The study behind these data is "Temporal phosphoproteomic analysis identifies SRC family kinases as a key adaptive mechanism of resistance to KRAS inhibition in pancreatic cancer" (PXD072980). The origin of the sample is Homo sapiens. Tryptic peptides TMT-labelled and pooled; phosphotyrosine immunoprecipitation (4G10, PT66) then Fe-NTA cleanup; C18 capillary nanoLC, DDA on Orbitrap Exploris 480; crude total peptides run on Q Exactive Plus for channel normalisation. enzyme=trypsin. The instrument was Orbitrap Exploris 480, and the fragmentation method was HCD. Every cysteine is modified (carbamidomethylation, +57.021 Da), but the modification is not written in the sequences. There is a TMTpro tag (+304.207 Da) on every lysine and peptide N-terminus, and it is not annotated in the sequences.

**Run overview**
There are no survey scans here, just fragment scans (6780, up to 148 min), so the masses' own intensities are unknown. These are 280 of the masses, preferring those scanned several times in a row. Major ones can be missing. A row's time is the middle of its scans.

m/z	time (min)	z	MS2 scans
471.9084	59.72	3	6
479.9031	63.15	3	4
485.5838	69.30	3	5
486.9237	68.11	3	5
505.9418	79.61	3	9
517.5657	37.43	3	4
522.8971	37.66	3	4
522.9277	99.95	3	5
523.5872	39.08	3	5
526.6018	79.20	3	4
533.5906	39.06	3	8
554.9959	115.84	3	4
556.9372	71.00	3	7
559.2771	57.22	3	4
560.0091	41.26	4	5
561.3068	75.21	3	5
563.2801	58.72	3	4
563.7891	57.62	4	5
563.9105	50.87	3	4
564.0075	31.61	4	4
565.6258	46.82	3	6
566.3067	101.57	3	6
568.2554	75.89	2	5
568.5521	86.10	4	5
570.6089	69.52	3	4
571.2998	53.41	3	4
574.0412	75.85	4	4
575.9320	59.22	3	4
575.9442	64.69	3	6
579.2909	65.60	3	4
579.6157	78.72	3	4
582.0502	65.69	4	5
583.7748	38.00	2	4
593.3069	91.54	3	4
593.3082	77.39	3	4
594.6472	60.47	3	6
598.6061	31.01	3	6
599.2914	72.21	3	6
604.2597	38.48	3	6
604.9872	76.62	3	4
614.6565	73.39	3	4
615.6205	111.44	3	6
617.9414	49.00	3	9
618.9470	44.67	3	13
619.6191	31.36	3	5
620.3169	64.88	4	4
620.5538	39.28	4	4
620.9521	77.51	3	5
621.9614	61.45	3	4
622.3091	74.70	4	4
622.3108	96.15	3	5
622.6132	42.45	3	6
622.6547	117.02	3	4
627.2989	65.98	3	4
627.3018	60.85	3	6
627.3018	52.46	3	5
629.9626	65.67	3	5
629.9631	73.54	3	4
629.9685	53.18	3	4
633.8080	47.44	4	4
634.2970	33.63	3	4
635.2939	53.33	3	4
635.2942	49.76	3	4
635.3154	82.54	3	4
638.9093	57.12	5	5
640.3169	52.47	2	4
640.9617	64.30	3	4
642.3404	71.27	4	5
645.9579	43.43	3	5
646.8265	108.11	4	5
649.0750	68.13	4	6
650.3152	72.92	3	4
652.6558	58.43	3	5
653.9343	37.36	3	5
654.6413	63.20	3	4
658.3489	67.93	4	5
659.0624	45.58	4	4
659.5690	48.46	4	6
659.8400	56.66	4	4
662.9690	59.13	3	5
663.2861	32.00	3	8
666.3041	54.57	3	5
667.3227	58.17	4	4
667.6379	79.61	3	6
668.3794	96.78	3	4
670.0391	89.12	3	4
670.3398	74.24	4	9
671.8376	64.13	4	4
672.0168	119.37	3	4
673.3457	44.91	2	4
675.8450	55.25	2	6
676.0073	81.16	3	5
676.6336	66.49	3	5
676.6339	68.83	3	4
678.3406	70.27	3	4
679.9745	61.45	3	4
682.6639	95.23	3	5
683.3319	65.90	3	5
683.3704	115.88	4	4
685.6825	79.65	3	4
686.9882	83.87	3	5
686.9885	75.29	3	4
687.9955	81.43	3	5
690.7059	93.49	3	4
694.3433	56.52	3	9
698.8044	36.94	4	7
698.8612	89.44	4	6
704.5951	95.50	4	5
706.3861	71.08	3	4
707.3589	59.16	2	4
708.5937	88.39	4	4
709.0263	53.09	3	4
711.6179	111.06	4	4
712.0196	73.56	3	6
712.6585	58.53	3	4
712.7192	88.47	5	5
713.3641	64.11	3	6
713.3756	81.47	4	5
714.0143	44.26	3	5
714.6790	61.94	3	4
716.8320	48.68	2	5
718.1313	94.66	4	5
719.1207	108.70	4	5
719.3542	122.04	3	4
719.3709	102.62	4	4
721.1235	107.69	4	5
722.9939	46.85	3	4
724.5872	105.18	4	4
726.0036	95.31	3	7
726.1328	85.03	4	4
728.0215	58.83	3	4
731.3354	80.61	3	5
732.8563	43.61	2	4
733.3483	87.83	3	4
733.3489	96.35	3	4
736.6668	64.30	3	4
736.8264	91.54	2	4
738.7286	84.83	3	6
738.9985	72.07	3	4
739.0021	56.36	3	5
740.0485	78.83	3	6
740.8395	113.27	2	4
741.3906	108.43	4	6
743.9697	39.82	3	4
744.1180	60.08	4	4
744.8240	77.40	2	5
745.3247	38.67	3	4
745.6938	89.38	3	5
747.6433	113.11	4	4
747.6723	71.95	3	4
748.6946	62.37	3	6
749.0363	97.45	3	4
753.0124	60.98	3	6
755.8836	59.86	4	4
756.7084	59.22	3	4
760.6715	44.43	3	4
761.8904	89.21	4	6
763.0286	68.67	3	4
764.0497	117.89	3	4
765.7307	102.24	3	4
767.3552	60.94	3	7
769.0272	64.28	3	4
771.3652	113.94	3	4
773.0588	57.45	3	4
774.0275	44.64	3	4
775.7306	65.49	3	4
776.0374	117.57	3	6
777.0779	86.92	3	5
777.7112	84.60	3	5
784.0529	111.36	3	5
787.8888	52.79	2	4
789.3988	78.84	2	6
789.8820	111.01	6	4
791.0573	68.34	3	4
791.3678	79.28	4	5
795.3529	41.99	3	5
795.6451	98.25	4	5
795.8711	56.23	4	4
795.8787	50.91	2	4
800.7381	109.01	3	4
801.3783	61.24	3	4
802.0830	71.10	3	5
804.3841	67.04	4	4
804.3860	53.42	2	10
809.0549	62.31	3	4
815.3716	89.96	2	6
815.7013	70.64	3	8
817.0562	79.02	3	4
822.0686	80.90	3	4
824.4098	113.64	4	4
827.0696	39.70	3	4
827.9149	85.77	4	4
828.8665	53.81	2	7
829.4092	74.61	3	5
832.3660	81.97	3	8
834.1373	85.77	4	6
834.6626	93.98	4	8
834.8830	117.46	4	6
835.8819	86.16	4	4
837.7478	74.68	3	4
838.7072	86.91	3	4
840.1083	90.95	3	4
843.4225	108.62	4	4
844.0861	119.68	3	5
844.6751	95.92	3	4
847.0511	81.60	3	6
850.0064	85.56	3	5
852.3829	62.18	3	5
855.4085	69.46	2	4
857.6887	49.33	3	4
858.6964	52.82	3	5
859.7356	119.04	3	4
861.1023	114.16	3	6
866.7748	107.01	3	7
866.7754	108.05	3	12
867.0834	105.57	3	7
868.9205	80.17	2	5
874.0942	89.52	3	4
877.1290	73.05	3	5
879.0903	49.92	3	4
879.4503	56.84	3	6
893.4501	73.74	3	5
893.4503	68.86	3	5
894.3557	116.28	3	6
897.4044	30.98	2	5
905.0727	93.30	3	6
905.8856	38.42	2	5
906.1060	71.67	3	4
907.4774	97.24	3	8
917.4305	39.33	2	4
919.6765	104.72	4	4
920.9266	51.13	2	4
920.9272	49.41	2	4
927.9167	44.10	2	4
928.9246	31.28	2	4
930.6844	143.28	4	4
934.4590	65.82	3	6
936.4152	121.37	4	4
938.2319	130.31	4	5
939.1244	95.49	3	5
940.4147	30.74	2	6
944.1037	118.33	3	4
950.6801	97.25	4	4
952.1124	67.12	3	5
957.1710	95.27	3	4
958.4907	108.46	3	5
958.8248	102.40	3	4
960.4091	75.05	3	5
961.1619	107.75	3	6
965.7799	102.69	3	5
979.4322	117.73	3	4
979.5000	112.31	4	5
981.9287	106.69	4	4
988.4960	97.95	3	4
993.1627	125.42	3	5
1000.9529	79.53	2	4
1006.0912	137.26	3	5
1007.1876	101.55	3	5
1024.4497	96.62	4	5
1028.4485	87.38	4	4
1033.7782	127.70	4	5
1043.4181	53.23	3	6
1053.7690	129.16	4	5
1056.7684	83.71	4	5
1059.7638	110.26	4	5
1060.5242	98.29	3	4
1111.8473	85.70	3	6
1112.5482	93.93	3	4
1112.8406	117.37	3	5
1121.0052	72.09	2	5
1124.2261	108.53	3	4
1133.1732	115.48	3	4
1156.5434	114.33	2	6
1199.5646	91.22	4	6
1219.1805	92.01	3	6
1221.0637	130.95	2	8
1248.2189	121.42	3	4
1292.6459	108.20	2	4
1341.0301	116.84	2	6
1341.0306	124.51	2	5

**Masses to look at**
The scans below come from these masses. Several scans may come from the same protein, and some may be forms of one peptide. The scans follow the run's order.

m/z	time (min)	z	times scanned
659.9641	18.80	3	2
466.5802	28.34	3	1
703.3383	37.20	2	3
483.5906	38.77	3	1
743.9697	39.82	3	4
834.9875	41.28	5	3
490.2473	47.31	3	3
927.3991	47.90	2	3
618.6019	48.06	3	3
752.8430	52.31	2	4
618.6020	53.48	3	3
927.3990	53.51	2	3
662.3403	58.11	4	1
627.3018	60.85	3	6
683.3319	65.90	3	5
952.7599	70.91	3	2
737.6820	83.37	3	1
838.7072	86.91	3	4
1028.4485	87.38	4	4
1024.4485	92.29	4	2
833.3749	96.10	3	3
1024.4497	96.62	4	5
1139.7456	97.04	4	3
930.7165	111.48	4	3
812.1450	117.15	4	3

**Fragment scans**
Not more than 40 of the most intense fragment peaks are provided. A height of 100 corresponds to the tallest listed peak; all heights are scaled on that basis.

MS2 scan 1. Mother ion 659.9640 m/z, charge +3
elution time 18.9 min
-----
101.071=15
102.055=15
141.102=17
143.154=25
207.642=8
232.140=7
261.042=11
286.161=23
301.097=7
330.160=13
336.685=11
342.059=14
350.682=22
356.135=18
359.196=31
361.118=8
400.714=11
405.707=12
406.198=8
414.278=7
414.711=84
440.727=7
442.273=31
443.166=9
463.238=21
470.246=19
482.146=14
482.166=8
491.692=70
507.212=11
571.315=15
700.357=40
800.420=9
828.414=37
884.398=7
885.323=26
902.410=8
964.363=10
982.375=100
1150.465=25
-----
Labelled peaks: 232.140 (y2); 470.246 (y4); 885.323 (y7); 443.166 (y7 2+); 982.375 (y8); 491.692 (y8 2+); 1150.465 (y10); 442.273 (b1); 571.315 (b2); 286.161 (b2 2+); 700.357 (b3); 350.682 (b3 2+); 828.414 (b4); 414.711 (b4 2+); 463.238 (b5 2+); 964.363 (y8-H2O); 405.707 (b4-H2O 2+); 406.198 (b4-NH3 2+); 414.278 (a1); 800.420 (a4); 101.071 (imm Q); 102.055 (imm E)
Assignment: HEEQPAPGY(ph)DTHGR (confident)

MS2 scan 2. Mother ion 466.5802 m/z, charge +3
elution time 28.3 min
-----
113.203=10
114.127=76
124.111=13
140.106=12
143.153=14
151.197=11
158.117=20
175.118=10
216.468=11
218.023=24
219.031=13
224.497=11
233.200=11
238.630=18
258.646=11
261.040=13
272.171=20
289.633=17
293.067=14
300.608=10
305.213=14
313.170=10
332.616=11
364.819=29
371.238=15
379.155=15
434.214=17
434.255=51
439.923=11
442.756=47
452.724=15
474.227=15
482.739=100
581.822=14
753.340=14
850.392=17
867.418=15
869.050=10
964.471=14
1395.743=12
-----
Labelled peaks: 175.118 (y1); 272.171 (y2); 371.238 (y3); 867.418 (y6); 434.214 (y6 2+); 964.471 (y7); 482.739 (y7 2+); 434.255 (b1); 753.340 (y5-NH3); 850.392 (y6-NH3); 474.227 (y7-NH3 2+); 305.213 (cleaved tag)
Assignment: EPPY(ph)RVPR (confident)

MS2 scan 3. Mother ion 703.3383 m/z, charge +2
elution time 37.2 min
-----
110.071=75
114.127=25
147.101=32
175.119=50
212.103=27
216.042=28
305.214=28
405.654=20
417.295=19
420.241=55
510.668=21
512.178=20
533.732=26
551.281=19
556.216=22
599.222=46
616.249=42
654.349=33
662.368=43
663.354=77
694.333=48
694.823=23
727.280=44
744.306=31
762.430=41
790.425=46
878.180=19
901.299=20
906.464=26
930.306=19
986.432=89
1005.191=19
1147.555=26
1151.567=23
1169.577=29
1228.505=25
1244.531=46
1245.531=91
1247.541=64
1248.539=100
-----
Labelled peaks: 175.119 (y1); 616.249 (y4); 744.306 (y5); 986.432 (y7); 420.241 (b1); 662.368 (b3); 790.425 (b4); 599.222 (y4-NH3); 727.280 (y5-NH3); 762.430 (a4); 654.349 (p-H3PO4 2+); 694.333 (p-H2O 2+); 694.823 (p-NH3 2+); 216.042 (imm Y(ph)); 305.214 (cleaved tag)
Assignment: DLEQPTY(ph)R (confident)

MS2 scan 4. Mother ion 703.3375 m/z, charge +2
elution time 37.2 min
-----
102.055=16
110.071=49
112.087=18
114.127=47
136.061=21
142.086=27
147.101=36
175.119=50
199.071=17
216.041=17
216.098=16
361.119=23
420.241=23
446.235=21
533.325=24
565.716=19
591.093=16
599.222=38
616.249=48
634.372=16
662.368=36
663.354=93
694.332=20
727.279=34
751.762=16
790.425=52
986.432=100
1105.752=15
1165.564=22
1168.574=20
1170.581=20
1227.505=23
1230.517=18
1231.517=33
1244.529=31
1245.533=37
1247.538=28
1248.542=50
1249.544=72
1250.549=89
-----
Same precursor as scan 3 and at about the same time. Shared peaks include that scan's b1, b3, b4, y1, y4 and y7.
Labelled peaks: 175.119 (y1); 616.249 (y4); 986.432 (y7); 420.241 (b1); 533.325 (b2); 662.368 (b3); 790.425 (b4); 599.222 (y4-NH3); 727.279 (y5-NH3); 634.372 (a3); 694.332 (p-H2O 2+); 102.055 (imm E); 112.087 (imm R-NH3); 216.041 (imm Y(ph))
Assignment: DLEQPTY(ph)R (confident)

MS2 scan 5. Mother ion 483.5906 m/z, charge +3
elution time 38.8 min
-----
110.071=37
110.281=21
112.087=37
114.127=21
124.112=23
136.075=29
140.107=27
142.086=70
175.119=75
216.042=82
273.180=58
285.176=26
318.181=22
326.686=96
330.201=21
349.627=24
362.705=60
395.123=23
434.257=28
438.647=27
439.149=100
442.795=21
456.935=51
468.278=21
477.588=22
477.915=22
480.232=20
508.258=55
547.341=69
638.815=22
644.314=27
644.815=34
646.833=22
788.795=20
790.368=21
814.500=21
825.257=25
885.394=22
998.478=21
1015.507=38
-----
Labelled peaks: 175.119 (y1); 273.180 (y4 2+); 330.201 (y5 2+); 1015.507 (y7); 508.258 (y7 2+); 434.257 (b1); 547.341 (b2); 790.368 (b3); 885.394 (y6-NH3); 998.478 (y7-NH3); 477.588 (p-H2O 3+); 477.915 (p-NH3 3+); 112.087 (imm R-NH3); 136.075 (imm Y); 216.042 (imm Y(ph))
Assignment: EIY(ph)NTIRR (confident)

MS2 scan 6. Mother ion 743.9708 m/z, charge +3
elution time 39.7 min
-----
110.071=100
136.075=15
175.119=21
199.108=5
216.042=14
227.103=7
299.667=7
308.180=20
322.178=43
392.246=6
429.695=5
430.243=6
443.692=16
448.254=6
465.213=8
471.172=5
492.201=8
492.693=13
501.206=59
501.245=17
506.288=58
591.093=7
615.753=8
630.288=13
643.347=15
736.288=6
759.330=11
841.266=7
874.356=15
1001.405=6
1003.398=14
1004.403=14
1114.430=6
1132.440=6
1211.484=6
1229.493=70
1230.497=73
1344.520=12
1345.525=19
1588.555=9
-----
Labelled peaks: 175.119 (y1); 501.245 (y3); 630.288 (y4); 759.330 (y5); 874.356 (y6); 1003.398 (y7); 1132.440 (y8); 1229.493 (y9); 1344.520 (y10); 392.246 (b1); 506.288 (b2); 643.347 (b3); 322.178 (b3 2+); 443.692 (b4 2+); 1001.405 (b5); 501.206 (b5 2+); 736.288 (b9 2+); 1114.430 (y8-H2O); 1211.484 (y9-H2O); 492.201 (b5-H2O 2+); 492.693 (b5-NH3 2+); 199.108 (internal PE-CO); 227.103 (internal PE); 471.172 (internal DPEE); 110.071 (imm H); 136.075 (imm Y); 216.042 (imm Y(ph)); 1004.403 (y7 iso1); 1230.497 (y9 iso1); 1345.525 (y10 iso1)
Assignment: SNHY(ph)DPEEDEEYYR (confident)

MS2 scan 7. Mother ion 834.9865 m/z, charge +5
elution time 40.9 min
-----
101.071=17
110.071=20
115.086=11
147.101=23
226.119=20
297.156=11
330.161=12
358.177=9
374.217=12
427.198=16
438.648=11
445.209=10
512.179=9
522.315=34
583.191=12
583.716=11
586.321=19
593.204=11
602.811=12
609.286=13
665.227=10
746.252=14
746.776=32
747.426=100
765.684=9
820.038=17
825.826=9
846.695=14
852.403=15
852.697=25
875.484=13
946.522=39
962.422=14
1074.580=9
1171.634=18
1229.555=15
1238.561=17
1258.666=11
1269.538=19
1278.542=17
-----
Labelled peaks: 522.315 (y4); 747.426 (y6); 374.217 (y6 2+); 875.484 (y7); 946.522 (y8); 1074.580 (y9); 1171.634 (y10); 586.321 (y10 2+); 1258.666 (y11); 602.811 (b8 2+); 852.403 (b13 2+); 1278.542 (b19 2+); 852.697 (b19 3+); 1269.538 (b19-H2O 2+); 226.119 (internal PQ); 297.156 (internal PQA); 358.177 (internal PPY); 445.209 (internal PPYS); 101.071 (imm Q); 110.071 (imm H)
Assignment: SSEPVREDSSGMHHENQTY(ph)PPYSPQAQPQPIHR (tentative); alternatively SSEPVREDSSGMHHENQTYPPY(ph)SPQAQPQPIHR (doubtful)

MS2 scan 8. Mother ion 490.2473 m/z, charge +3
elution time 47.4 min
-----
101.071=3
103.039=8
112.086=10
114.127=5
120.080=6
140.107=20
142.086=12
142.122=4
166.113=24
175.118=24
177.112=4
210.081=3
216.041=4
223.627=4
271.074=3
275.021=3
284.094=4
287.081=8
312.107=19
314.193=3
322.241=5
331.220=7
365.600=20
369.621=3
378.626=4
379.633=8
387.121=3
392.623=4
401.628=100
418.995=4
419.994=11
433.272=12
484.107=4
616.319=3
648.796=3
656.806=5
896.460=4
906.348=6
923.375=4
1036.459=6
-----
Labelled peaks: 175.118 (y1); 331.220 (y2); 166.113 (y2 2+); 223.627 (y3 2+); 923.375 (y6); 1036.459 (y7); 433.272 (b1); 314.193 (y2-NH3); 906.348 (y6-NH3); 101.071 (imm Q); 112.086 (imm R-NH3); 120.080 (imm F); 216.041 (imm Y(ph))
Assignment: QLSY(ph)FDRR (confident)

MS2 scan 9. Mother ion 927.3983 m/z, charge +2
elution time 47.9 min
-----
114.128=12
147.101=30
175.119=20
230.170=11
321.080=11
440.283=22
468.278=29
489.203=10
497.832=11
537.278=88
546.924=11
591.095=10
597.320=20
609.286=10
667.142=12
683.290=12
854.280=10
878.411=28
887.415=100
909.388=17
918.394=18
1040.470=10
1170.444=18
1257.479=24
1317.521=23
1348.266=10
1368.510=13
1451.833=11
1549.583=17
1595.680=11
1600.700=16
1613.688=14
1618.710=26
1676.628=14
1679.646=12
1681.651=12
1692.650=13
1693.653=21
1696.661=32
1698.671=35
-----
Labelled peaks: 175.119 (y1); 537.278 (y4); 1170.444 (y9); 1257.479 (y10); 468.278 (b1); 597.320 (b2); 1317.521 (b8); 1368.510 (y11-H2O); 440.283 (a1); 878.411 (p-H3PO4 2+); 918.394 (p-H2O 2+)
Assignment: YESSSY(ph)TDQFSR (fairly confident)

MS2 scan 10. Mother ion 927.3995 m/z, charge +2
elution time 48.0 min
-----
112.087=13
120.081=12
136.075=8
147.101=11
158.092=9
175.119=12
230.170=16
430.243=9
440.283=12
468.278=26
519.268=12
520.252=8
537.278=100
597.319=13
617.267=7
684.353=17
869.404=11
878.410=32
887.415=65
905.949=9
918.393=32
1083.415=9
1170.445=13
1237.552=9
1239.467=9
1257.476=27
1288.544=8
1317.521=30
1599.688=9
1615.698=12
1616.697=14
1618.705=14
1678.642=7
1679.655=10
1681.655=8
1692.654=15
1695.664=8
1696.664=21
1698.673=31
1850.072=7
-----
The same precursor as scan 9 and at about the same time. Recurring here: scan 9's b1, b2, b8, y1, y4, y9 and y10.
Labelled peaks: 175.119 (y1); 537.278 (y4); 1083.415 (y8); 1170.445 (y9); 1257.476 (y10); 468.278 (b1); 597.319 (b2); 684.353 (b3); 1317.521 (b8); 158.092 (y1-NH3); 519.268 (y4-H2O); 520.252 (y4-NH3); 1239.467 (y10-H2O); 440.283 (a1); 878.410 (p-H3PO4 2+); 918.393 (p-H2O 2+); 112.087 (imm R-NH3); 120.081 (imm F); 136.075 (imm Y)
Assignment: YESSSY(ph)TDQFSR (confident)

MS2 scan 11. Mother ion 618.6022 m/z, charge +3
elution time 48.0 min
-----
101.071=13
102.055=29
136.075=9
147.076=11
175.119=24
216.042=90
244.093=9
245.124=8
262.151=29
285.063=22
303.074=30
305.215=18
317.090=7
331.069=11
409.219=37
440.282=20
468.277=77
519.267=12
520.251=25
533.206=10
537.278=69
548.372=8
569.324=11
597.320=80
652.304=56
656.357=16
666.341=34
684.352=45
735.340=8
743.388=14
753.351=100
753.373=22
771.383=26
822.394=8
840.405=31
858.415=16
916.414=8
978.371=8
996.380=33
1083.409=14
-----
Same neutral mass as scan 10, in a different charge state and at about the same time. Shared peaks include that scan's b1, b2, b3, y1, y4 and y8.
Labelled peaks: 175.119 (y1); 262.151 (y2); 409.219 (y3); 537.278 (y4); 652.304 (y5); 753.351 (y6); 996.380 (y7); 1083.409 (y8); 468.277 (b1); 597.320 (b2); 684.352 (b3); 771.383 (b4); 858.415 (b5); 245.124 (y2-NH3); 519.267 (y4-H2O); 520.251 (y4-NH3); 735.340 (y6-H2O); 978.371 (y7-H2O); 533.206 (y8-H2O 2+); 666.341 (b3-H2O); 753.373 (b4-H2O); 840.405 (b5-H2O); 440.282 (a1); 569.324 (a2); 656.357 (a3); 743.388 (a4); 244.093 (internal DQ); 303.074 (internal SY(ph)-CO); 331.069 (internal SY(ph)); 101.071 (imm Q); 102.055 (imm E); 136.075 (imm Y); 216.042 (imm Y(ph)); 305.215 (cleaved tag)
Assignment: YESSSY(ph)TDQFSR (fairly confident)

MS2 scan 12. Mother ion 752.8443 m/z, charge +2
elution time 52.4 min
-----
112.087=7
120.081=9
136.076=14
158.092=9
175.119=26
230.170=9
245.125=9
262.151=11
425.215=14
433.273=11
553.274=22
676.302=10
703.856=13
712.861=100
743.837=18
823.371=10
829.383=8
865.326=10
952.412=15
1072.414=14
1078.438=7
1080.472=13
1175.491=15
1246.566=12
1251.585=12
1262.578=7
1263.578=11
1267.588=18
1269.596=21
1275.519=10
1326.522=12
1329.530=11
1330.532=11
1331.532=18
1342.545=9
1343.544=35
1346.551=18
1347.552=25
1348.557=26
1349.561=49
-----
Labelled peaks: 175.119 (y1); 262.151 (y2); 425.215 (y3); 553.274 (y4); 829.383 (y6); 1072.414 (y7); 433.273 (b1); 676.302 (b2); 823.371 (b3); 952.412 (b4); 1080.472 (b5); 158.092 (y1-NH3); 245.125 (y2-NH3); 703.856 (p-H3PO4 2+); 743.837 (p-H2O 2+); 112.087 (imm R-NH3); 120.081 (imm F); 136.076 (imm Y)
Assignment: QY(ph)FEQYSR (confident)

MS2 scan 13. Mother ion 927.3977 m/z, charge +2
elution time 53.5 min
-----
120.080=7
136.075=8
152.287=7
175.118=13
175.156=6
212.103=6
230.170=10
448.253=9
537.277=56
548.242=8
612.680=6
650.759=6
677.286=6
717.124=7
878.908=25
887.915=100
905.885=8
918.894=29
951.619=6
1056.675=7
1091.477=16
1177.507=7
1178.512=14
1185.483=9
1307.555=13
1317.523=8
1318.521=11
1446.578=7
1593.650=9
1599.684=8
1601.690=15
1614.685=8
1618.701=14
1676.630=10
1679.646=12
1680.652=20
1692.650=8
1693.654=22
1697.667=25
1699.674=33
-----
The same precursor as scan 9, but 6 min later. A modification may sit on another residue here, which would move the fragments between the two sites. Recurring here: scan 9's b8, y1 and y4.
Labelled peaks: 175.118 (y1); 537.277 (y4); 1177.507 (y10); 548.242 (b1); 677.286 (b2); 1317.523 (b8); 120.080 (imm F); 136.075 (imm Y); 1318.521 (b8 iso1)
Assignment: Y(ph)ESSSYTDQFSR (fairly confident)

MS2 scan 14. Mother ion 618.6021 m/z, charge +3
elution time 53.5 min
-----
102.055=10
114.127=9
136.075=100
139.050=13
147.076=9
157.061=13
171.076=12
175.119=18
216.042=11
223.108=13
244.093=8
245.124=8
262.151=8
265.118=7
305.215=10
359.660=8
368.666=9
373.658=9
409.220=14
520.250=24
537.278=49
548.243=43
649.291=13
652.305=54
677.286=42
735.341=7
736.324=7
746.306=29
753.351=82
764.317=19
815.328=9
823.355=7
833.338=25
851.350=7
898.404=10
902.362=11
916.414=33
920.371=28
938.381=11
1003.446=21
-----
The same precursor as scan 11, but 5 min later. A modification may sit on another residue here, which would move the fragments between the two sites. Recurring here: scan 11's y1, y2, y3, y4, y5 and y6.
Labelled peaks: 175.119 (y1); 262.151 (y2); 409.220 (y3); 537.278 (y4); 652.305 (y5); 753.351 (y6); 916.414 (y7); 1003.446 (y8); 548.243 (b1); 677.286 (b2); 764.317 (b3); 851.350 (b4); 938.381 (b5); 245.124 (y2-NH3); 735.341 (y6-H2O); 368.666 (y6-NH3 2+); 898.404 (y7-H2O); 746.306 (b3-H2O); 833.338 (b4-H2O); 920.371 (b5-H2O); 520.250 (a1); 649.291 (a2); 736.324 (a3); 823.355 (a4); 244.093 (internal DQ); 265.118 (internal YT); 102.055 (imm E); 136.075 (imm Y); 216.042 (imm Y(ph)); 305.215 (cleaved tag)
Assignment: Y(ph)ESSSYTDQFSR (confident)

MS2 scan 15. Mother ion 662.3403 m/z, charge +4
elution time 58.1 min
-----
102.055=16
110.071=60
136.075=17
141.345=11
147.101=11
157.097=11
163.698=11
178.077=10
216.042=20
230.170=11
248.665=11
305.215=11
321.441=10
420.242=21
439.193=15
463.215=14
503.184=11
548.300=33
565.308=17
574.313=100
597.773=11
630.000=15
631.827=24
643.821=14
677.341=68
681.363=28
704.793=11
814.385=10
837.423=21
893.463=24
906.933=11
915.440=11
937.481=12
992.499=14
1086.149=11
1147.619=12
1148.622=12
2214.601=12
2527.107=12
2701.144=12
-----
Labelled peaks: 1147.619 (y6); 574.313 (y6 2+); 631.827 (y7 2+); 681.363 (y8 2+); 893.463 (y12 2+); 420.242 (b1); 548.300 (b2); 677.341 (b3); 565.308 (y6-H2O 2+); 439.193 (internal SHVD); 102.055 (imm E); 110.071 (imm H); 136.075 (imm Y); 216.042 (imm Y(ph)); 305.215 (cleaved tag); 1148.622 (y6 iso1)
Assignment: DQEPSLSSHVDPTKVY(ph)R (fairly confident)

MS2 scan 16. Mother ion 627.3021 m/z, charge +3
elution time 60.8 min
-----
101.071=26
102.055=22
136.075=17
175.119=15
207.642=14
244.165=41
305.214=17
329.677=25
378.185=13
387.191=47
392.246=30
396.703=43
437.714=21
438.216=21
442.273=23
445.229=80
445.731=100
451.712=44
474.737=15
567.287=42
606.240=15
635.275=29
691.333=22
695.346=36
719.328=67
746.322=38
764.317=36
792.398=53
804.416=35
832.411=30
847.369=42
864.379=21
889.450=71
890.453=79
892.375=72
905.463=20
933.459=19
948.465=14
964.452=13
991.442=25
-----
Labelled peaks: 175.119 (y1); 567.287 (y5); 695.346 (y6); 792.398 (y7); 396.703 (y7 2+); 889.450 (y8); 445.229 (y8 2+); 392.246 (b1); 635.275 (b2); 764.317 (b3); 892.375 (b4); 991.442 (b5); 864.379 (a4); 101.071 (imm Q); 102.055 (imm E); 136.075 (imm Y); 305.214 (cleaved tag); 890.453 (y8 iso1)
Assignment: SY(ph)EQVPPQGFTSR (confident)

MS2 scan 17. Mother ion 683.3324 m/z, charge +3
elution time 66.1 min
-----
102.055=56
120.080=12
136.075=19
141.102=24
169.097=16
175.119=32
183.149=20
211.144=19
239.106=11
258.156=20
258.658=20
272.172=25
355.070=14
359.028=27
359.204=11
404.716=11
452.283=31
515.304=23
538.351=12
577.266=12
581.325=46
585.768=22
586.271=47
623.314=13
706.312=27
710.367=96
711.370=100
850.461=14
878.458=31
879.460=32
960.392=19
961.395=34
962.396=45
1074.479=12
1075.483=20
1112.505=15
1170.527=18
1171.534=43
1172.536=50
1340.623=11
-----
Labelled peaks: 175.119 (y1); 272.172 (y2); 515.304 (y4); 258.156 (y4 2+); 960.392 (y7); 1170.527 (y9); 585.768 (y9 2+); 452.283 (b1); 581.325 (b2); 710.367 (b3); 878.458 (b5); 850.461 (a5); 102.055 (imm E); 120.080 (imm F); 136.075 (imm Y); 879.460 (b5 iso1)
Assignment: FEEPAPLSY(ph)DSRPR (fairly confident)

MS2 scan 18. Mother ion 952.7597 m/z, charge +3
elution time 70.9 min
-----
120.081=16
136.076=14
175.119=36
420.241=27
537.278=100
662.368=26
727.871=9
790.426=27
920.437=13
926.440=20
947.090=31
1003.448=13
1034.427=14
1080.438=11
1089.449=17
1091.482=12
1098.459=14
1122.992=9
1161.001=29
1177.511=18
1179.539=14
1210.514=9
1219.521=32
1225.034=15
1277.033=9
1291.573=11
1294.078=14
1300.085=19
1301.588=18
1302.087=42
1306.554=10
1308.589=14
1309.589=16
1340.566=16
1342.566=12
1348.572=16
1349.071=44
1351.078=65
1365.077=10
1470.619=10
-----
Compared with scan 14, the neutral mass is about 1002.47 Da heavier. Shared peaks include scan 14's y1, y4 and y8.
Labelled peaks: 175.119 (y1); 537.278 (y4); 1003.448 (y8); 1177.511 (y10); 1306.554 (y11); 420.241 (b1); 662.368 (b3); 790.426 (b4); 1089.449 (y17-NH3 2+); 1210.514 (y19-NH3 2+); 947.090 (p-NH3 3+); 120.081 (imm F); 136.076 (imm Y)
Assignment: DLEQPTY(ph)RYESSSYTDQFSR (tentative); alternatively DLEQPTYRY(ph)ESSSYTDQFSR (doubtful); alternatively DLEQPT(ph)YRYESSSYTDQFSR (doubtful)

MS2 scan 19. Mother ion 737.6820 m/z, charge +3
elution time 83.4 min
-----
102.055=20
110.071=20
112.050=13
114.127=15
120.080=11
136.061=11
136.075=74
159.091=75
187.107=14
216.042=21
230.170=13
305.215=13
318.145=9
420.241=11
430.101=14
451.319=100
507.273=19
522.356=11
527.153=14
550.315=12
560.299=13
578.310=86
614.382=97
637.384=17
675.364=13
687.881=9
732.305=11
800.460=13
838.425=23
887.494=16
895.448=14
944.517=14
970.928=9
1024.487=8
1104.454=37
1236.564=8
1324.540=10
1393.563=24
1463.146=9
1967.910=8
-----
Labelled peaks: 451.319 (y1); 614.382 (y2); 800.460 (y3); 887.494 (y4); 944.517 (y5); 420.241 (b1); 507.273 (b2); 578.310 (b3); 675.364 (b4); 838.425 (b5); 895.448 (b6); 1024.487 (b7); 1324.540 (b9); 560.299 (b3-H2O); 1393.563 (b10-H2O); 550.315 (a3); 318.145 (internal PYG); 430.101 (internal GEY(ph)); 102.055 (imm E); 136.075 (imm Y); 159.091 (imm W); 216.042 (imm Y(ph)); 305.215 (cleaved tag)
Assignment: DSAPYGEY(ph)GSWYK (confident)

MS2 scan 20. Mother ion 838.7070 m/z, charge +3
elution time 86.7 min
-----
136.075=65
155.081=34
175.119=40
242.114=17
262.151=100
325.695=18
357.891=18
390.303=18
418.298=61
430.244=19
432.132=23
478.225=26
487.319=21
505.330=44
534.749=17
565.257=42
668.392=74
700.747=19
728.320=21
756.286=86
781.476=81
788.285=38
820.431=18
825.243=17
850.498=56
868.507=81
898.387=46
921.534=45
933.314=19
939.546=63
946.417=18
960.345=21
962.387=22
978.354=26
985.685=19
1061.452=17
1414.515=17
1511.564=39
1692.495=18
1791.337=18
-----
Labelled peaks: 175.119 (y1); 262.151 (y2); 478.225 (y4); 565.257 (y5); 728.320 (y6); 962.387 (y8); 788.285 (y13 2+); 418.298 (b1); 505.330 (b2); 668.392 (b3); 781.476 (b4); 868.507 (b5); 939.546 (b6); 898.387 (y8-CH4SO); 1414.515 (y12-CH4SO); 1511.564 (y13-CH4SO); 756.286 (y13-CH4SO 2+); 487.319 (b2-H2O); 850.498 (b5-H2O); 921.534 (b6-H2O); 390.303 (a1); 155.081 (internal PG); 242.114 (internal PGS); 136.075 (imm Y)
Assignment: LSYLSAPGSEY(ph)SM(ox)YSTDSR (leaning); alternatively LSYLSAPGS(ph)EYSM(ox)YSTDSR (doubtful)

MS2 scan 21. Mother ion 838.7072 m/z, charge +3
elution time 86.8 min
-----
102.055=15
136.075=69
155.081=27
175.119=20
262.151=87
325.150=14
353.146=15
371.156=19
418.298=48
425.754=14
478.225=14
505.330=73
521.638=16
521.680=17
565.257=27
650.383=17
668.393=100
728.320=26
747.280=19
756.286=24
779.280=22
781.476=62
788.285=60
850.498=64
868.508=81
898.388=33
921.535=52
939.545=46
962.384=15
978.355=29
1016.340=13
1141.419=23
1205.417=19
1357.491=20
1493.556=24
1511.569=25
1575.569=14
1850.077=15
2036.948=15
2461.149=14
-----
Labelled peaks: 175.119 (y1); 262.151 (y2); 478.225 (y4); 565.257 (y5); 728.320 (y6); 962.384 (y8); 1205.417 (y9); 1575.569 (y13); 788.285 (y13 2+); 418.298 (b1); 505.330 (b2); 668.393 (b3); 781.476 (b4); 868.508 (b5); 939.545 (b6); 898.388 (y8-CH4SO); 1141.419 (y9-CH4SO); 1357.491 (y11-CH4SO); 1511.569 (y13-CH4SO); 756.286 (y13-CH4SO 2+); 779.280 (y13-H2O 2+); 650.383 (b3-H2O); 850.498 (b5-H2O); 921.535 (b6-H2O); 155.081 (internal PG); 371.156 (internal PGSE); 102.055 (imm E); 136.075 (imm Y)
Assignment: LSYLSAPGSEY(ph)SM(ox)YSTDSR (confident)

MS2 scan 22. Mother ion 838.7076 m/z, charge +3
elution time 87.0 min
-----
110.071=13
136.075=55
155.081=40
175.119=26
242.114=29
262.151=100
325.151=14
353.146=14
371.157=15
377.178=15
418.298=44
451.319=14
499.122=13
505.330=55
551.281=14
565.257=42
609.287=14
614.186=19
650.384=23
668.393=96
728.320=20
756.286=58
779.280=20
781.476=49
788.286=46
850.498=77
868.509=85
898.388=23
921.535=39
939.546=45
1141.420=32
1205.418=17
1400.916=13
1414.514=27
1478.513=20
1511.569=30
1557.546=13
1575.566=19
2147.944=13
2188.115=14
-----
Same precursor as scan 21 and at about the same time. Shared peaks include scan 21's b6, y1, y2, y5, y6, y9, y13 and y13 2+.
Labelled peaks: 175.119 (y1); 262.151 (y2); 377.178 (y3); 565.257 (y5); 728.320 (y6); 1205.418 (y9); 1478.513 (y12); 1575.566 (y13); 788.286 (y13 2+); 418.298 (b1); 505.330 (b2); 668.393 (b3); 781.476 (b4); 868.509 (b5); 939.546 (b6); 898.388 (y8-CH4SO); 1141.420 (y9-CH4SO); 1414.514 (y12-CH4SO); 1511.569 (y13-CH4SO); 1557.546 (y13-H2O); 756.286 (y13-CH4SO 2+); 779.280 (y13-H2O 2+); 650.384 (b3-H2O); 850.498 (b5-H2O); 921.535 (b6-H2O); 155.081 (internal PG); 242.114 (internal PGS); 371.157 (internal PGSE); 614.186 (internal PGSEY(ph)); 136.075 (imm Y)
Assignment: LSYLSAPGSEY(ph)SM(ox)YSTDSR (fairly confident)

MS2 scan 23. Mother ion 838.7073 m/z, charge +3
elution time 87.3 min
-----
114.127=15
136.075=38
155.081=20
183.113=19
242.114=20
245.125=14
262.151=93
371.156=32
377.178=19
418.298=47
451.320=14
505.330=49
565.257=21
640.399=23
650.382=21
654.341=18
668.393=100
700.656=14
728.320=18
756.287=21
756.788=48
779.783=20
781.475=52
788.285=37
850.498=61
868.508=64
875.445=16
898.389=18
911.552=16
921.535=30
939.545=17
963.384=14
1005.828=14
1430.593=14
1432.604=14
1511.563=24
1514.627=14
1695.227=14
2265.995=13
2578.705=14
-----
The same precursor as scan 21 and at about the same time. Recurring here: that scan's b3, b4, b5, b6, y2, y5, y6 and y13 2+.
Labelled peaks: 262.151 (y2); 377.178 (y3); 565.257 (y5); 728.320 (y6); 788.285 (y13 2+); 418.298 (b1); 505.330 (b2); 668.393 (b3); 781.475 (b4); 868.508 (b5); 939.545 (b6); 245.125 (y2-NH3); 898.389 (y8-CH4SO); 1511.563 (y13-CH4SO); 756.287 (y13-CH4SO 2+); 650.382 (b3-H2O); 850.498 (b5-H2O); 921.535 (b6-H2O); 640.399 (a3); 911.552 (a6); 155.081 (internal PG); 242.114 (internal PGS); 371.156 (internal PGSE); 136.075 (imm Y)
Assignment: LSYLSAPGSEY(ph)SM(ox)YSTDSR (leaning); alternatively LSYLSAPGSEYS(ph)M(ox)YSTDSR (doubtful); alternatively LSYLSAPGS(ph)EYSM(ox)YSTDSR (doubtful)

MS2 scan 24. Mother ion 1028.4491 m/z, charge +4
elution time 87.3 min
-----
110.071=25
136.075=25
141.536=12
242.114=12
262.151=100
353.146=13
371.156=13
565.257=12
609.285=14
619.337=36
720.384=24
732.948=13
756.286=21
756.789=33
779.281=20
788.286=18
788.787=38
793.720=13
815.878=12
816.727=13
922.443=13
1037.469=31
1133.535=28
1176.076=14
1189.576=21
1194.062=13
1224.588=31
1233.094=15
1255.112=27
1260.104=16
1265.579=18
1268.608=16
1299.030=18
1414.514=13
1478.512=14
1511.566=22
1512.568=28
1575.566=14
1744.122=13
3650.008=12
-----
Compared with scan 22, this peptide measures about 1596.67 Da heavier. The peaks in common include that scan's y2, y5, y12, y13 and y13 2+.
Labelled peaks: 262.151 (y2); 565.257 (y5); 1478.512 (y12); 1575.566 (y13); 788.286 (y13 2+); 619.337 (b4); 720.384 (b5); 922.443 (b7); 1037.469 (b8); 1265.579 (b10); 815.878 (b13 2+); 1189.576 (b19 2+); 1233.094 (b20 2+); 1268.608 (b21 2+); 1414.514 (y12-CH4SO); 1511.566 (y13-CH4SO); 756.286 (y13-CH4SO 2+); 779.281 (y13-H2O 2+); 1224.588 (b20-NH3 2+); 1260.104 (b21-NH3 2+); 242.114 (internal PGS); 371.156 (internal PGSE); 110.071 (imm H); 136.075 (imm Y); 756.789 (y13-CH4SO 2+ iso1); 1512.568 (y13-CH4SO iso1)
Assignment: ADGATSDDLDLHDDRLSYLSAPGSEY(ph)SM(ox)YSTDSR (leaning); alternatively ADGATSDDLDLHDDRLSYLSAPGSEYSM(ox)Y(ph)STDSR (doubtful)

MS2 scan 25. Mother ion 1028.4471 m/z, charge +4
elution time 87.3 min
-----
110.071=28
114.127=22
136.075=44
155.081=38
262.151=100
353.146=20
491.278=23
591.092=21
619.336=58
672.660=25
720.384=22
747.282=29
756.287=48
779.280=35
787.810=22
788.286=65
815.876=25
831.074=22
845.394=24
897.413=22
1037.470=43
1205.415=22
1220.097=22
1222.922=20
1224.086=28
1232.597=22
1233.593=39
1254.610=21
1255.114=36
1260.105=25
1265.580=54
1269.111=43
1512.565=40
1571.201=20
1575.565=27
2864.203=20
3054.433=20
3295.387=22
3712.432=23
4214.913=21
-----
Relative to scan 22, this peptide measures about 1596.66 Da heavier. Shared peaks include scan 22's y2, y9, y13 and y13 2+.
Labelled peaks: 262.151 (y2); 1205.415 (y9); 1575.565 (y13); 788.286 (y13 2+); 491.278 (b2); 619.336 (b4); 720.384 (b5); 1037.470 (b8); 1265.580 (b10); 815.876 (b13 2+); 756.287 (y13-CH4SO 2+); 779.280 (y13-H2O 2+); 1224.086 (b20-H2O 2+); 1260.105 (b21-NH3 2+); 155.081 (internal PG); 110.071 (imm H); 136.075 (imm Y)
Assignment: ADGATSDDLDLHDDRLSYLSAPGSEYSM(ox)Y(ph)STDSR (tentative); alternatively ADGATSDDLDLHDDRLSYLSAPGSEY(ph)SM(ox)YSTDSR (doubtful)

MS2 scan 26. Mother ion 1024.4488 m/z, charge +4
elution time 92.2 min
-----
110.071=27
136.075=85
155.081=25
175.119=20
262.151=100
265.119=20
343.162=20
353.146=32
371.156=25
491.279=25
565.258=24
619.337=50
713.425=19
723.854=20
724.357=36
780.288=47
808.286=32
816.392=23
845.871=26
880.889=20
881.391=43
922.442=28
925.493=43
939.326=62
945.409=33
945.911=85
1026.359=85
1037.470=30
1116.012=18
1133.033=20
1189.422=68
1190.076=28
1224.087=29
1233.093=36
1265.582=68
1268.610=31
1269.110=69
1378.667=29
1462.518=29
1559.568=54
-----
Against scan 22, this peptide measures about 1580.67 Da heavier. The peaks in common include that scan's y1, y2 and y5.
Labelled peaks: 175.119 (y1); 262.151 (y2); 565.258 (y5); 808.286 (y6); 939.326 (y7); 1026.359 (y8); 1189.422 (y9); 1462.518 (y12); 1559.568 (y13); 780.288 (y13 2+); 491.279 (b2); 619.337 (b4); 922.442 (b7); 1037.470 (b8); 1265.582 (b10); 1378.667 (b11); 1133.033 (b18 2+); 1233.093 (b20 2+); 1268.610 (b21 2+); 1224.087 (b20-H2O 2+); 155.081 (internal PG); 371.156 (internal PGSE); 110.071 (imm H); 136.075 (imm Y); 1269.110 (b21 2+ iso1)
Assignment: ADGATSDDLDLHDDRLSYLSAPGSEYSMY(ph)STDSR (confident)

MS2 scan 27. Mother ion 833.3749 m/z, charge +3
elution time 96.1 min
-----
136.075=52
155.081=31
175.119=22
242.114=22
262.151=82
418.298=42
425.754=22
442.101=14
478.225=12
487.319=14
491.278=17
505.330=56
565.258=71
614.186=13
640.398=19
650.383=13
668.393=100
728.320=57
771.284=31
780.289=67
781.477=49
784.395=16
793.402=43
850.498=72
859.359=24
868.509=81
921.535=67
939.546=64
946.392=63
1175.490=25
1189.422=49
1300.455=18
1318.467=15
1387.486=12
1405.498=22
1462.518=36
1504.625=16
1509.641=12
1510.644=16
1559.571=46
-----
Against scan 21, the neutral mass is about 16.00 Da lighter. The peaks in common include scan 21's b4, b5, b6, y1, y2, y4, y5 and y6. Moved by the same mass, divided by the ion's charge: that scan's y8 to 946.392, y9 to 1189.422, y13 to 1559.571, y13 2+ to 780.289.
Labelled peaks: 175.119 (y1); 262.151 (y2); 478.225 (y4); 565.258 (y5); 728.320 (y6); 859.359 (y7); 946.392 (y8); 1189.422 (y9); 1318.467 (y10); 1405.498 (y11); 1462.518 (y12); 1559.571 (y13); 780.289 (y13 2+); 418.298 (b1); 505.330 (b2); 668.393 (b3); 781.477 (b4); 868.509 (b5); 939.546 (b6); 1300.455 (y10-H2O); 1387.486 (y11-H2O); 771.284 (y13-H2O 2+); 487.319 (b2-H2O); 650.383 (b3-H2O); 850.498 (b5-H2O); 921.535 (b6-H2O); 640.398 (a3); 155.081 (internal PG); 242.114 (internal PGS); 614.186 (internal PGSEY(ph)); 136.075 (imm Y)
Assignment: LSYLSAPGSEY(ph)SMYSTDSR (confident)

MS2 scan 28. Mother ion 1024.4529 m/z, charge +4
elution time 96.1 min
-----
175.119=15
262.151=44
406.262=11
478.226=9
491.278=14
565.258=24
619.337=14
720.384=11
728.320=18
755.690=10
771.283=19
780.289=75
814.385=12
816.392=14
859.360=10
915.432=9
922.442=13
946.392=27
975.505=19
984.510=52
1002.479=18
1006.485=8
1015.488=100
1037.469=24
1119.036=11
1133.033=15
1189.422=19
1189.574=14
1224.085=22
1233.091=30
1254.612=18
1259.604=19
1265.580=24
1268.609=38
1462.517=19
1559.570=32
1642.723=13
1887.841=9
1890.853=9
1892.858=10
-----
The same precursor as scan 26, but 4 min later. A modification may sit on another residue here, which would move the fragments between the two sites. Shared peaks include that scan's b21 2+, y1, y2, y5, y9, y12, y13 and y13 2+.
Labelled peaks: 175.119 (y1); 262.151 (y2); 478.226 (y4); 565.258 (y5); 728.320 (y6); 859.360 (y7); 946.392 (y8); 1189.422 (y9); 1462.517 (y12); 1559.570 (y13); 780.289 (y13 2+); 491.278 (b2); 619.337 (b4); 720.384 (b5); 922.442 (b7); 1037.469 (b8); 1265.580 (b10); 1133.033 (b18 2+); 755.690 (b18 3+); 1189.574 (b19 2+); 1233.091 (b20 2+); 1268.609 (b21 2+); 771.283 (y13-H2O 2+); 1224.085 (b20-H2O 2+); 1259.604 (b21-H2O 2+)
Assignment: ADGATSDDLDLHDDRLSYLSAPGSEY(ph)SMYSTDSR (confident)

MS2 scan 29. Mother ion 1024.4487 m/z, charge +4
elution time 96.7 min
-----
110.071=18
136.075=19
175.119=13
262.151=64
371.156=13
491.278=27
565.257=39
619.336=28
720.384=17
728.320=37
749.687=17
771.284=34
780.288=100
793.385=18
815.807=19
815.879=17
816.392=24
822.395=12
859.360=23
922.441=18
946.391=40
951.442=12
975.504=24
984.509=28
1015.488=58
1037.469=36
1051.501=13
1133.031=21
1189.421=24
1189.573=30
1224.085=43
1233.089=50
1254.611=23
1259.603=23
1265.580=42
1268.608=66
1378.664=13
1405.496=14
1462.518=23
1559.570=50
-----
Same precursor as scan 26, but 4 min later. A modification may sit on another residue here, which would move the fragments between the two sites. Shared peaks include scan 26's b21 2+, y1, y2, y5, y9, y12, y13 and y13 2+.
Labelled peaks: 175.119 (y1); 262.151 (y2); 565.257 (y5); 728.320 (y6); 859.360 (y7); 946.391 (y8); 1189.421 (y9); 1405.496 (y11); 1462.518 (y12); 1559.570 (y13); 780.288 (y13 2+); 815.807 (y14 2+); 491.278 (b2); 619.336 (b4); 720.384 (b5); 922.441 (b7); 1037.469 (b8); 1265.580 (b10); 1378.664 (b11); 815.879 (b13 2+); 951.442 (b15 2+); 1051.501 (b17 2+); 1133.031 (b18 2+); 1189.573 (b19 2+); 793.385 (b19 3+); 1233.089 (b20 2+); 822.395 (b20 3+); 1268.608 (b21 2+); 771.284 (y13-H2O 2+); 1224.085 (b20-H2O 2+); 1259.603 (b21-H2O 2+); 371.156 (internal PGSE); 110.071 (imm H); 136.075 (imm Y)
Assignment: ADGATSDDLDLHDDRLSYLSAPGSEY(ph)SMYSTDSR (confident)

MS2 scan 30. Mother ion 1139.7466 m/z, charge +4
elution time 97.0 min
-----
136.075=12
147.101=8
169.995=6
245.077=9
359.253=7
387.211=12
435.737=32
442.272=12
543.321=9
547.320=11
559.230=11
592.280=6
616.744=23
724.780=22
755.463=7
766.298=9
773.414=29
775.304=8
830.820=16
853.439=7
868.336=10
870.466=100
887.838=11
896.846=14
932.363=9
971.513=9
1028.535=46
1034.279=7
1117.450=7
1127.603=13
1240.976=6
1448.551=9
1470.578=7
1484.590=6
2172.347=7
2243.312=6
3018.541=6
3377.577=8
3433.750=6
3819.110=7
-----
Labelled peaks: 547.320 (y5); 773.414 (y7); 387.211 (y7 2+); 870.466 (y8); 435.737 (y8 2+); 971.513 (y9); 1028.535 (y10); 1127.603 (y11); 442.272 (b1); 543.321 (b2); 1117.450 (b6); 559.230 (b6 2+); 616.744 (b7 2+); 1448.551 (b9); 724.780 (b9 2+); 775.304 (b10 2+); 868.336 (b12 2+); 896.846 (b13 2+); 932.363 (b14 2+); 853.439 (y8-NH3); 766.298 (b10-H2O 2+); 830.820 (b11-H2O 2+); 887.838 (b13-H2O 2+); 1470.578 (b23-H2O 2+); 245.077 (internal ED); 136.075 (imm Y)
Assignment: HTSDY(ph)EDTDTEGGAYTDQELDETLNDEVGTPPESAITR (fairly confident)

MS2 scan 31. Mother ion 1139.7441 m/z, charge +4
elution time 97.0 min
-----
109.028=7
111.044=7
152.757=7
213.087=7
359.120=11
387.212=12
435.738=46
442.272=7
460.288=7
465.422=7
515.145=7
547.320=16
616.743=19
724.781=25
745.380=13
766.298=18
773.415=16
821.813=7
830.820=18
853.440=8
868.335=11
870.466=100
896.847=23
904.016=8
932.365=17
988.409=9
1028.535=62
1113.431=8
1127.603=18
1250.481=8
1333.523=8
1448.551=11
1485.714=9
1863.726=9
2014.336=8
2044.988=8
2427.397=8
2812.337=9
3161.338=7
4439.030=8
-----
Same precursor as scan 30 and at about the same time. Recurring here: scan 30's b14 2+, y5, y7, y7 2+, y8, y8 2+, y10 and y11.
Labelled peaks: 460.288 (y4); 547.320 (y5); 773.415 (y7); 387.212 (y7 2+); 870.466 (y8); 435.738 (y8 2+); 1028.535 (y10); 1127.603 (y11); 1485.714 (y14); 442.272 (b1); 745.380 (b4); 988.409 (b5); 616.743 (b7 2+); 1333.523 (b8); 1448.551 (b9); 724.781 (b9 2+); 868.335 (b12 2+); 896.847 (b13 2+); 1863.726 (b14); 932.365 (b14 2+); 1250.481 (b19 2+); 853.440 (y8-NH3); 766.298 (b10-H2O 2+); 830.820 (b11-H2O 2+); 359.120 (internal NDE)
Assignment: HTSDY(ph)EDTDTEGGAYTDQELDETLNDEVGTPPESAITR (fairly confident)

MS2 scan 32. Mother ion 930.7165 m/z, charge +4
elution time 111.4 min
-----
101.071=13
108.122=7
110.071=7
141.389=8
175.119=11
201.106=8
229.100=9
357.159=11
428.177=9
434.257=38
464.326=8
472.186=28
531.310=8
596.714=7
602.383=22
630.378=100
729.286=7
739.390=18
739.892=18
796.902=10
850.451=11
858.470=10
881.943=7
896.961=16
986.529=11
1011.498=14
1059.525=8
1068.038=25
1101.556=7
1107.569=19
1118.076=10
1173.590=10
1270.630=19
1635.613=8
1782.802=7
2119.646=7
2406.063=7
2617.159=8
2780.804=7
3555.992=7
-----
Labelled peaks: 175.119 (y1); 739.390 (y9 2+); 796.902 (y10 2+); 896.961 (y12 2+); 1011.498 (y14 2+); 1068.038 (y15 2+); 434.257 (b1); 531.310 (b2); 630.378 (b3); 858.470 (b5); 986.529 (b6); 1101.556 (b7); 1059.525 (y15-NH3 2+); 602.383 (a3); 201.106 (internal PM-CO); 229.100 (internal PM); 357.159 (internal PMQ); 472.186 (internal PMQD); 729.286 (internal PMQDQE); 101.071 (imm Q); 739.892 (y9 2+ iso1)
Assignment: EPVPMQDQEQVLNDTVDGKEIY(ph)NTIR (fairly confident)

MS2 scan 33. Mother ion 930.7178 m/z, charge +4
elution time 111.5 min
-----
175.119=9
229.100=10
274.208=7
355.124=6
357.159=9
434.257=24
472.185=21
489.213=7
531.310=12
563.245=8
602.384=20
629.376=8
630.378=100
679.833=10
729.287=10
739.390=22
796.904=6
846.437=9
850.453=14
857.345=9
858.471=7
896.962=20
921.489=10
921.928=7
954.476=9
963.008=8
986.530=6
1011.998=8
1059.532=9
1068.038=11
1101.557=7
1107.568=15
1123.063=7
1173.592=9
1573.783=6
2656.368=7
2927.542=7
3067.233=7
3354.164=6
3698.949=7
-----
The same precursor as scan 32 and at about the same time. Recurring here: that scan's b5, b6, b7, y1, y9 2+, y10 2+, y12 2+ and y15 2+.
Labelled peaks: 175.119 (y1); 739.390 (y9 2+); 796.904 (y10 2+); 846.437 (y11 2+); 896.962 (y12 2+); 954.476 (y13 2+); 1068.038 (y15 2+); 434.257 (b1); 531.310 (b2); 630.378 (b3); 858.471 (b5); 986.530 (b6); 1101.557 (b7); 1059.532 (y15-NH3 2+); 602.384 (a3); 229.100 (internal PM); 357.159 (internal PMQ); 472.185 (internal PMQD); 729.287 (internal PMQDQE)
Assignment: EPVPMQDQEQVLNDTVDGKEIY(ph)NTIR (confident)

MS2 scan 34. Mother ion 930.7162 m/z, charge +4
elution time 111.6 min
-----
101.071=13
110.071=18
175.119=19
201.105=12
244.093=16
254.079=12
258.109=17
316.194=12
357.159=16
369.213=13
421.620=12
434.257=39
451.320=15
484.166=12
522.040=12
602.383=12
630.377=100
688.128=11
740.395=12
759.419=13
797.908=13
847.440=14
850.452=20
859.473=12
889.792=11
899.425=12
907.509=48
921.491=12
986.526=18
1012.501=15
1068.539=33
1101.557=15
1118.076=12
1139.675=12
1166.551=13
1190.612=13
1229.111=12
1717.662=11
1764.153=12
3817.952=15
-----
Same precursor as scan 32 and at about the same time. Shared peaks include that scan's b1, b3, b6, b7 and y1.
Labelled peaks: 175.119 (y1); 434.257 (b1); 630.377 (b3); 986.526 (b6); 1101.557 (b7); 602.383 (a3); 357.159 (internal PMQ); 101.071 (imm Q)
Assignment: EPVPMQDQEQVLNDTVDGKEIY(ph)NTIR (tentative)

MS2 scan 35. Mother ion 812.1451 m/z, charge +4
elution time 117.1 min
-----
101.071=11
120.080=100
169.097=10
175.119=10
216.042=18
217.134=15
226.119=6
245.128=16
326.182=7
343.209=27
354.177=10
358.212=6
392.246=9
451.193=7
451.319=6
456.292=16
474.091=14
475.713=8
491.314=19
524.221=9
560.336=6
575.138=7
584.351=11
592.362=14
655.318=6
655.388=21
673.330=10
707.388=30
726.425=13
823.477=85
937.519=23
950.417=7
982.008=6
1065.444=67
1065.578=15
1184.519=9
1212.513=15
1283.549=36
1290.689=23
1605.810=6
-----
Labelled peaks: 175.119 (y1); 343.209 (y3); 456.292 (y4); 584.351 (y5); 655.388 (y6); 726.425 (y7); 823.477 (y8); 937.519 (y9); 1065.578 (y10); 1290.689 (y12); 1605.810 (y15); 982.008 (y18 2+); 392.246 (b1); 491.314 (b2); 592.362 (b3); 707.388 (b4); 950.417 (b5); 1065.444 (b6); 1212.513 (b7); 1283.549 (b8); 326.182 (y3-NH3); 1184.519 (a7); 169.097 (internal AP); 217.134 (internal PF-CO); 226.119 (internal PQ); 245.128 (internal PF); 354.177 (internal PQQ); 358.212 (internal PFL); 474.091 (internal DY(ph)D); 575.138 (internal TDY(ph)D); 673.330 (internal PFLNNS); 101.071 (imm Q); 120.080 (imm F); 216.042 (imm Y(ph))
Assignment: SVTDY(ph)DFAPFLNNSPQQNPAAQIPAR (confident)

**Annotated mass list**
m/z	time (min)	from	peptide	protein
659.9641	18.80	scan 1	HEEQPAPGY(ph)DTHGR	TJP1
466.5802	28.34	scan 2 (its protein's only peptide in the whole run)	EPPY(ph)RVPR	MATR3 (rests on one peptide)
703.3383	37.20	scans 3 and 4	DLEQPTY(ph)R	TJP1
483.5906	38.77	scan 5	EIY(ph)NTIRR	RASA1
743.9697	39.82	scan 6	SNHY(ph)DPEEDEEYYR	TJP1
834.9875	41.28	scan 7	SSEPVREDSSGMHHENQTY(ph)PPYSPQAQPQPIHR (site uncertain)	TJP1
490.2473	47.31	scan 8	QLSY(ph)FDRR	TJP1
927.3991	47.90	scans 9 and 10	YESSSY(ph)TDQFSR	TJP1
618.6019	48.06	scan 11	YESSSY(ph)TDQFSR	TJP1
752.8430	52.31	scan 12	QY(ph)FEQYSR	TJP1
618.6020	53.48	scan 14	Y(ph)ESSSYTDQFSR	TJP1
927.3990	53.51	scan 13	Y(ph)ESSSYTDQFSR	TJP1
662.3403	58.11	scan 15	DQEPSLSSHVDPTKVY(ph)R	TJP1
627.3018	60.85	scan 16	SY(ph)EQVPPQGFTSR	TJP1
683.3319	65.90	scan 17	FEEPAPLSY(ph)DSRPR	TJP1
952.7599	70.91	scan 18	DLEQPTY(ph)RYESSSYTDQFSR (site uncertain)	TJP1
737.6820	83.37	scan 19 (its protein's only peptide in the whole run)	DSAPYGEY(ph)GSWYK	KLC2 (rests on one peptide)
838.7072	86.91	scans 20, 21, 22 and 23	LSYLSAPGSEY(ph)SM(ox)YSTDSR	TJP1
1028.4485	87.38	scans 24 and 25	ADGATSDDLDLHDDRLSYLSAPGSEY(ph)SM(ox)YSTDSR (site uncertain)	TJP1
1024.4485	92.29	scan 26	ADGATSDDLDLHDDRLSYLSAPGSEYSMY(ph)STDSR	TJP1
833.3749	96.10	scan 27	LSYLSAPGSEY(ph)SMYSTDSR	TJP1
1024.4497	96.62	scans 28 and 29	ADGATSDDLDLHDDRLSYLSAPGSEY(ph)SMYSTDSR	TJP1
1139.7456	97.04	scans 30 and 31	HTSDY(ph)EDTDTEGGAYTDQELDETLNDEVGTPPESAITR	TJP1
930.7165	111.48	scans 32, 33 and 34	EPVPMQDQEQVLNDTVDGKEIY(ph)NTIR	RASA1
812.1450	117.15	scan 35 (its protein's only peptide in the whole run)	SVTDY(ph)DFAPFLNNSPQQNPAAQIPAR	MYO6 (rests on one peptide)

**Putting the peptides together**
- Scans 1, 3, 4, 6, 7, 8, 9, 10, 11, 12, 13, 14, 15, 16, 17, 18, 20, 21, 22, 23, 24, 25, 26, 27, 28, 29, 30 and 31: 14 peptides of Tight junction protein 1 (TJP1, Q07157). These scans cover residues 805-909, 988-1004, 1053-1072, 1132-1145, 1157-1170, 1190-1210, 1343-1356 and 1358-1365 of its 1748 residues.
- Scans 5, 32 and 33: 2 peptides of Ras GTPase-activating protein 1 (RASA1, P20936). These scans cover residues 439-465 of its 1047 residues. Scan 34 may belong here too.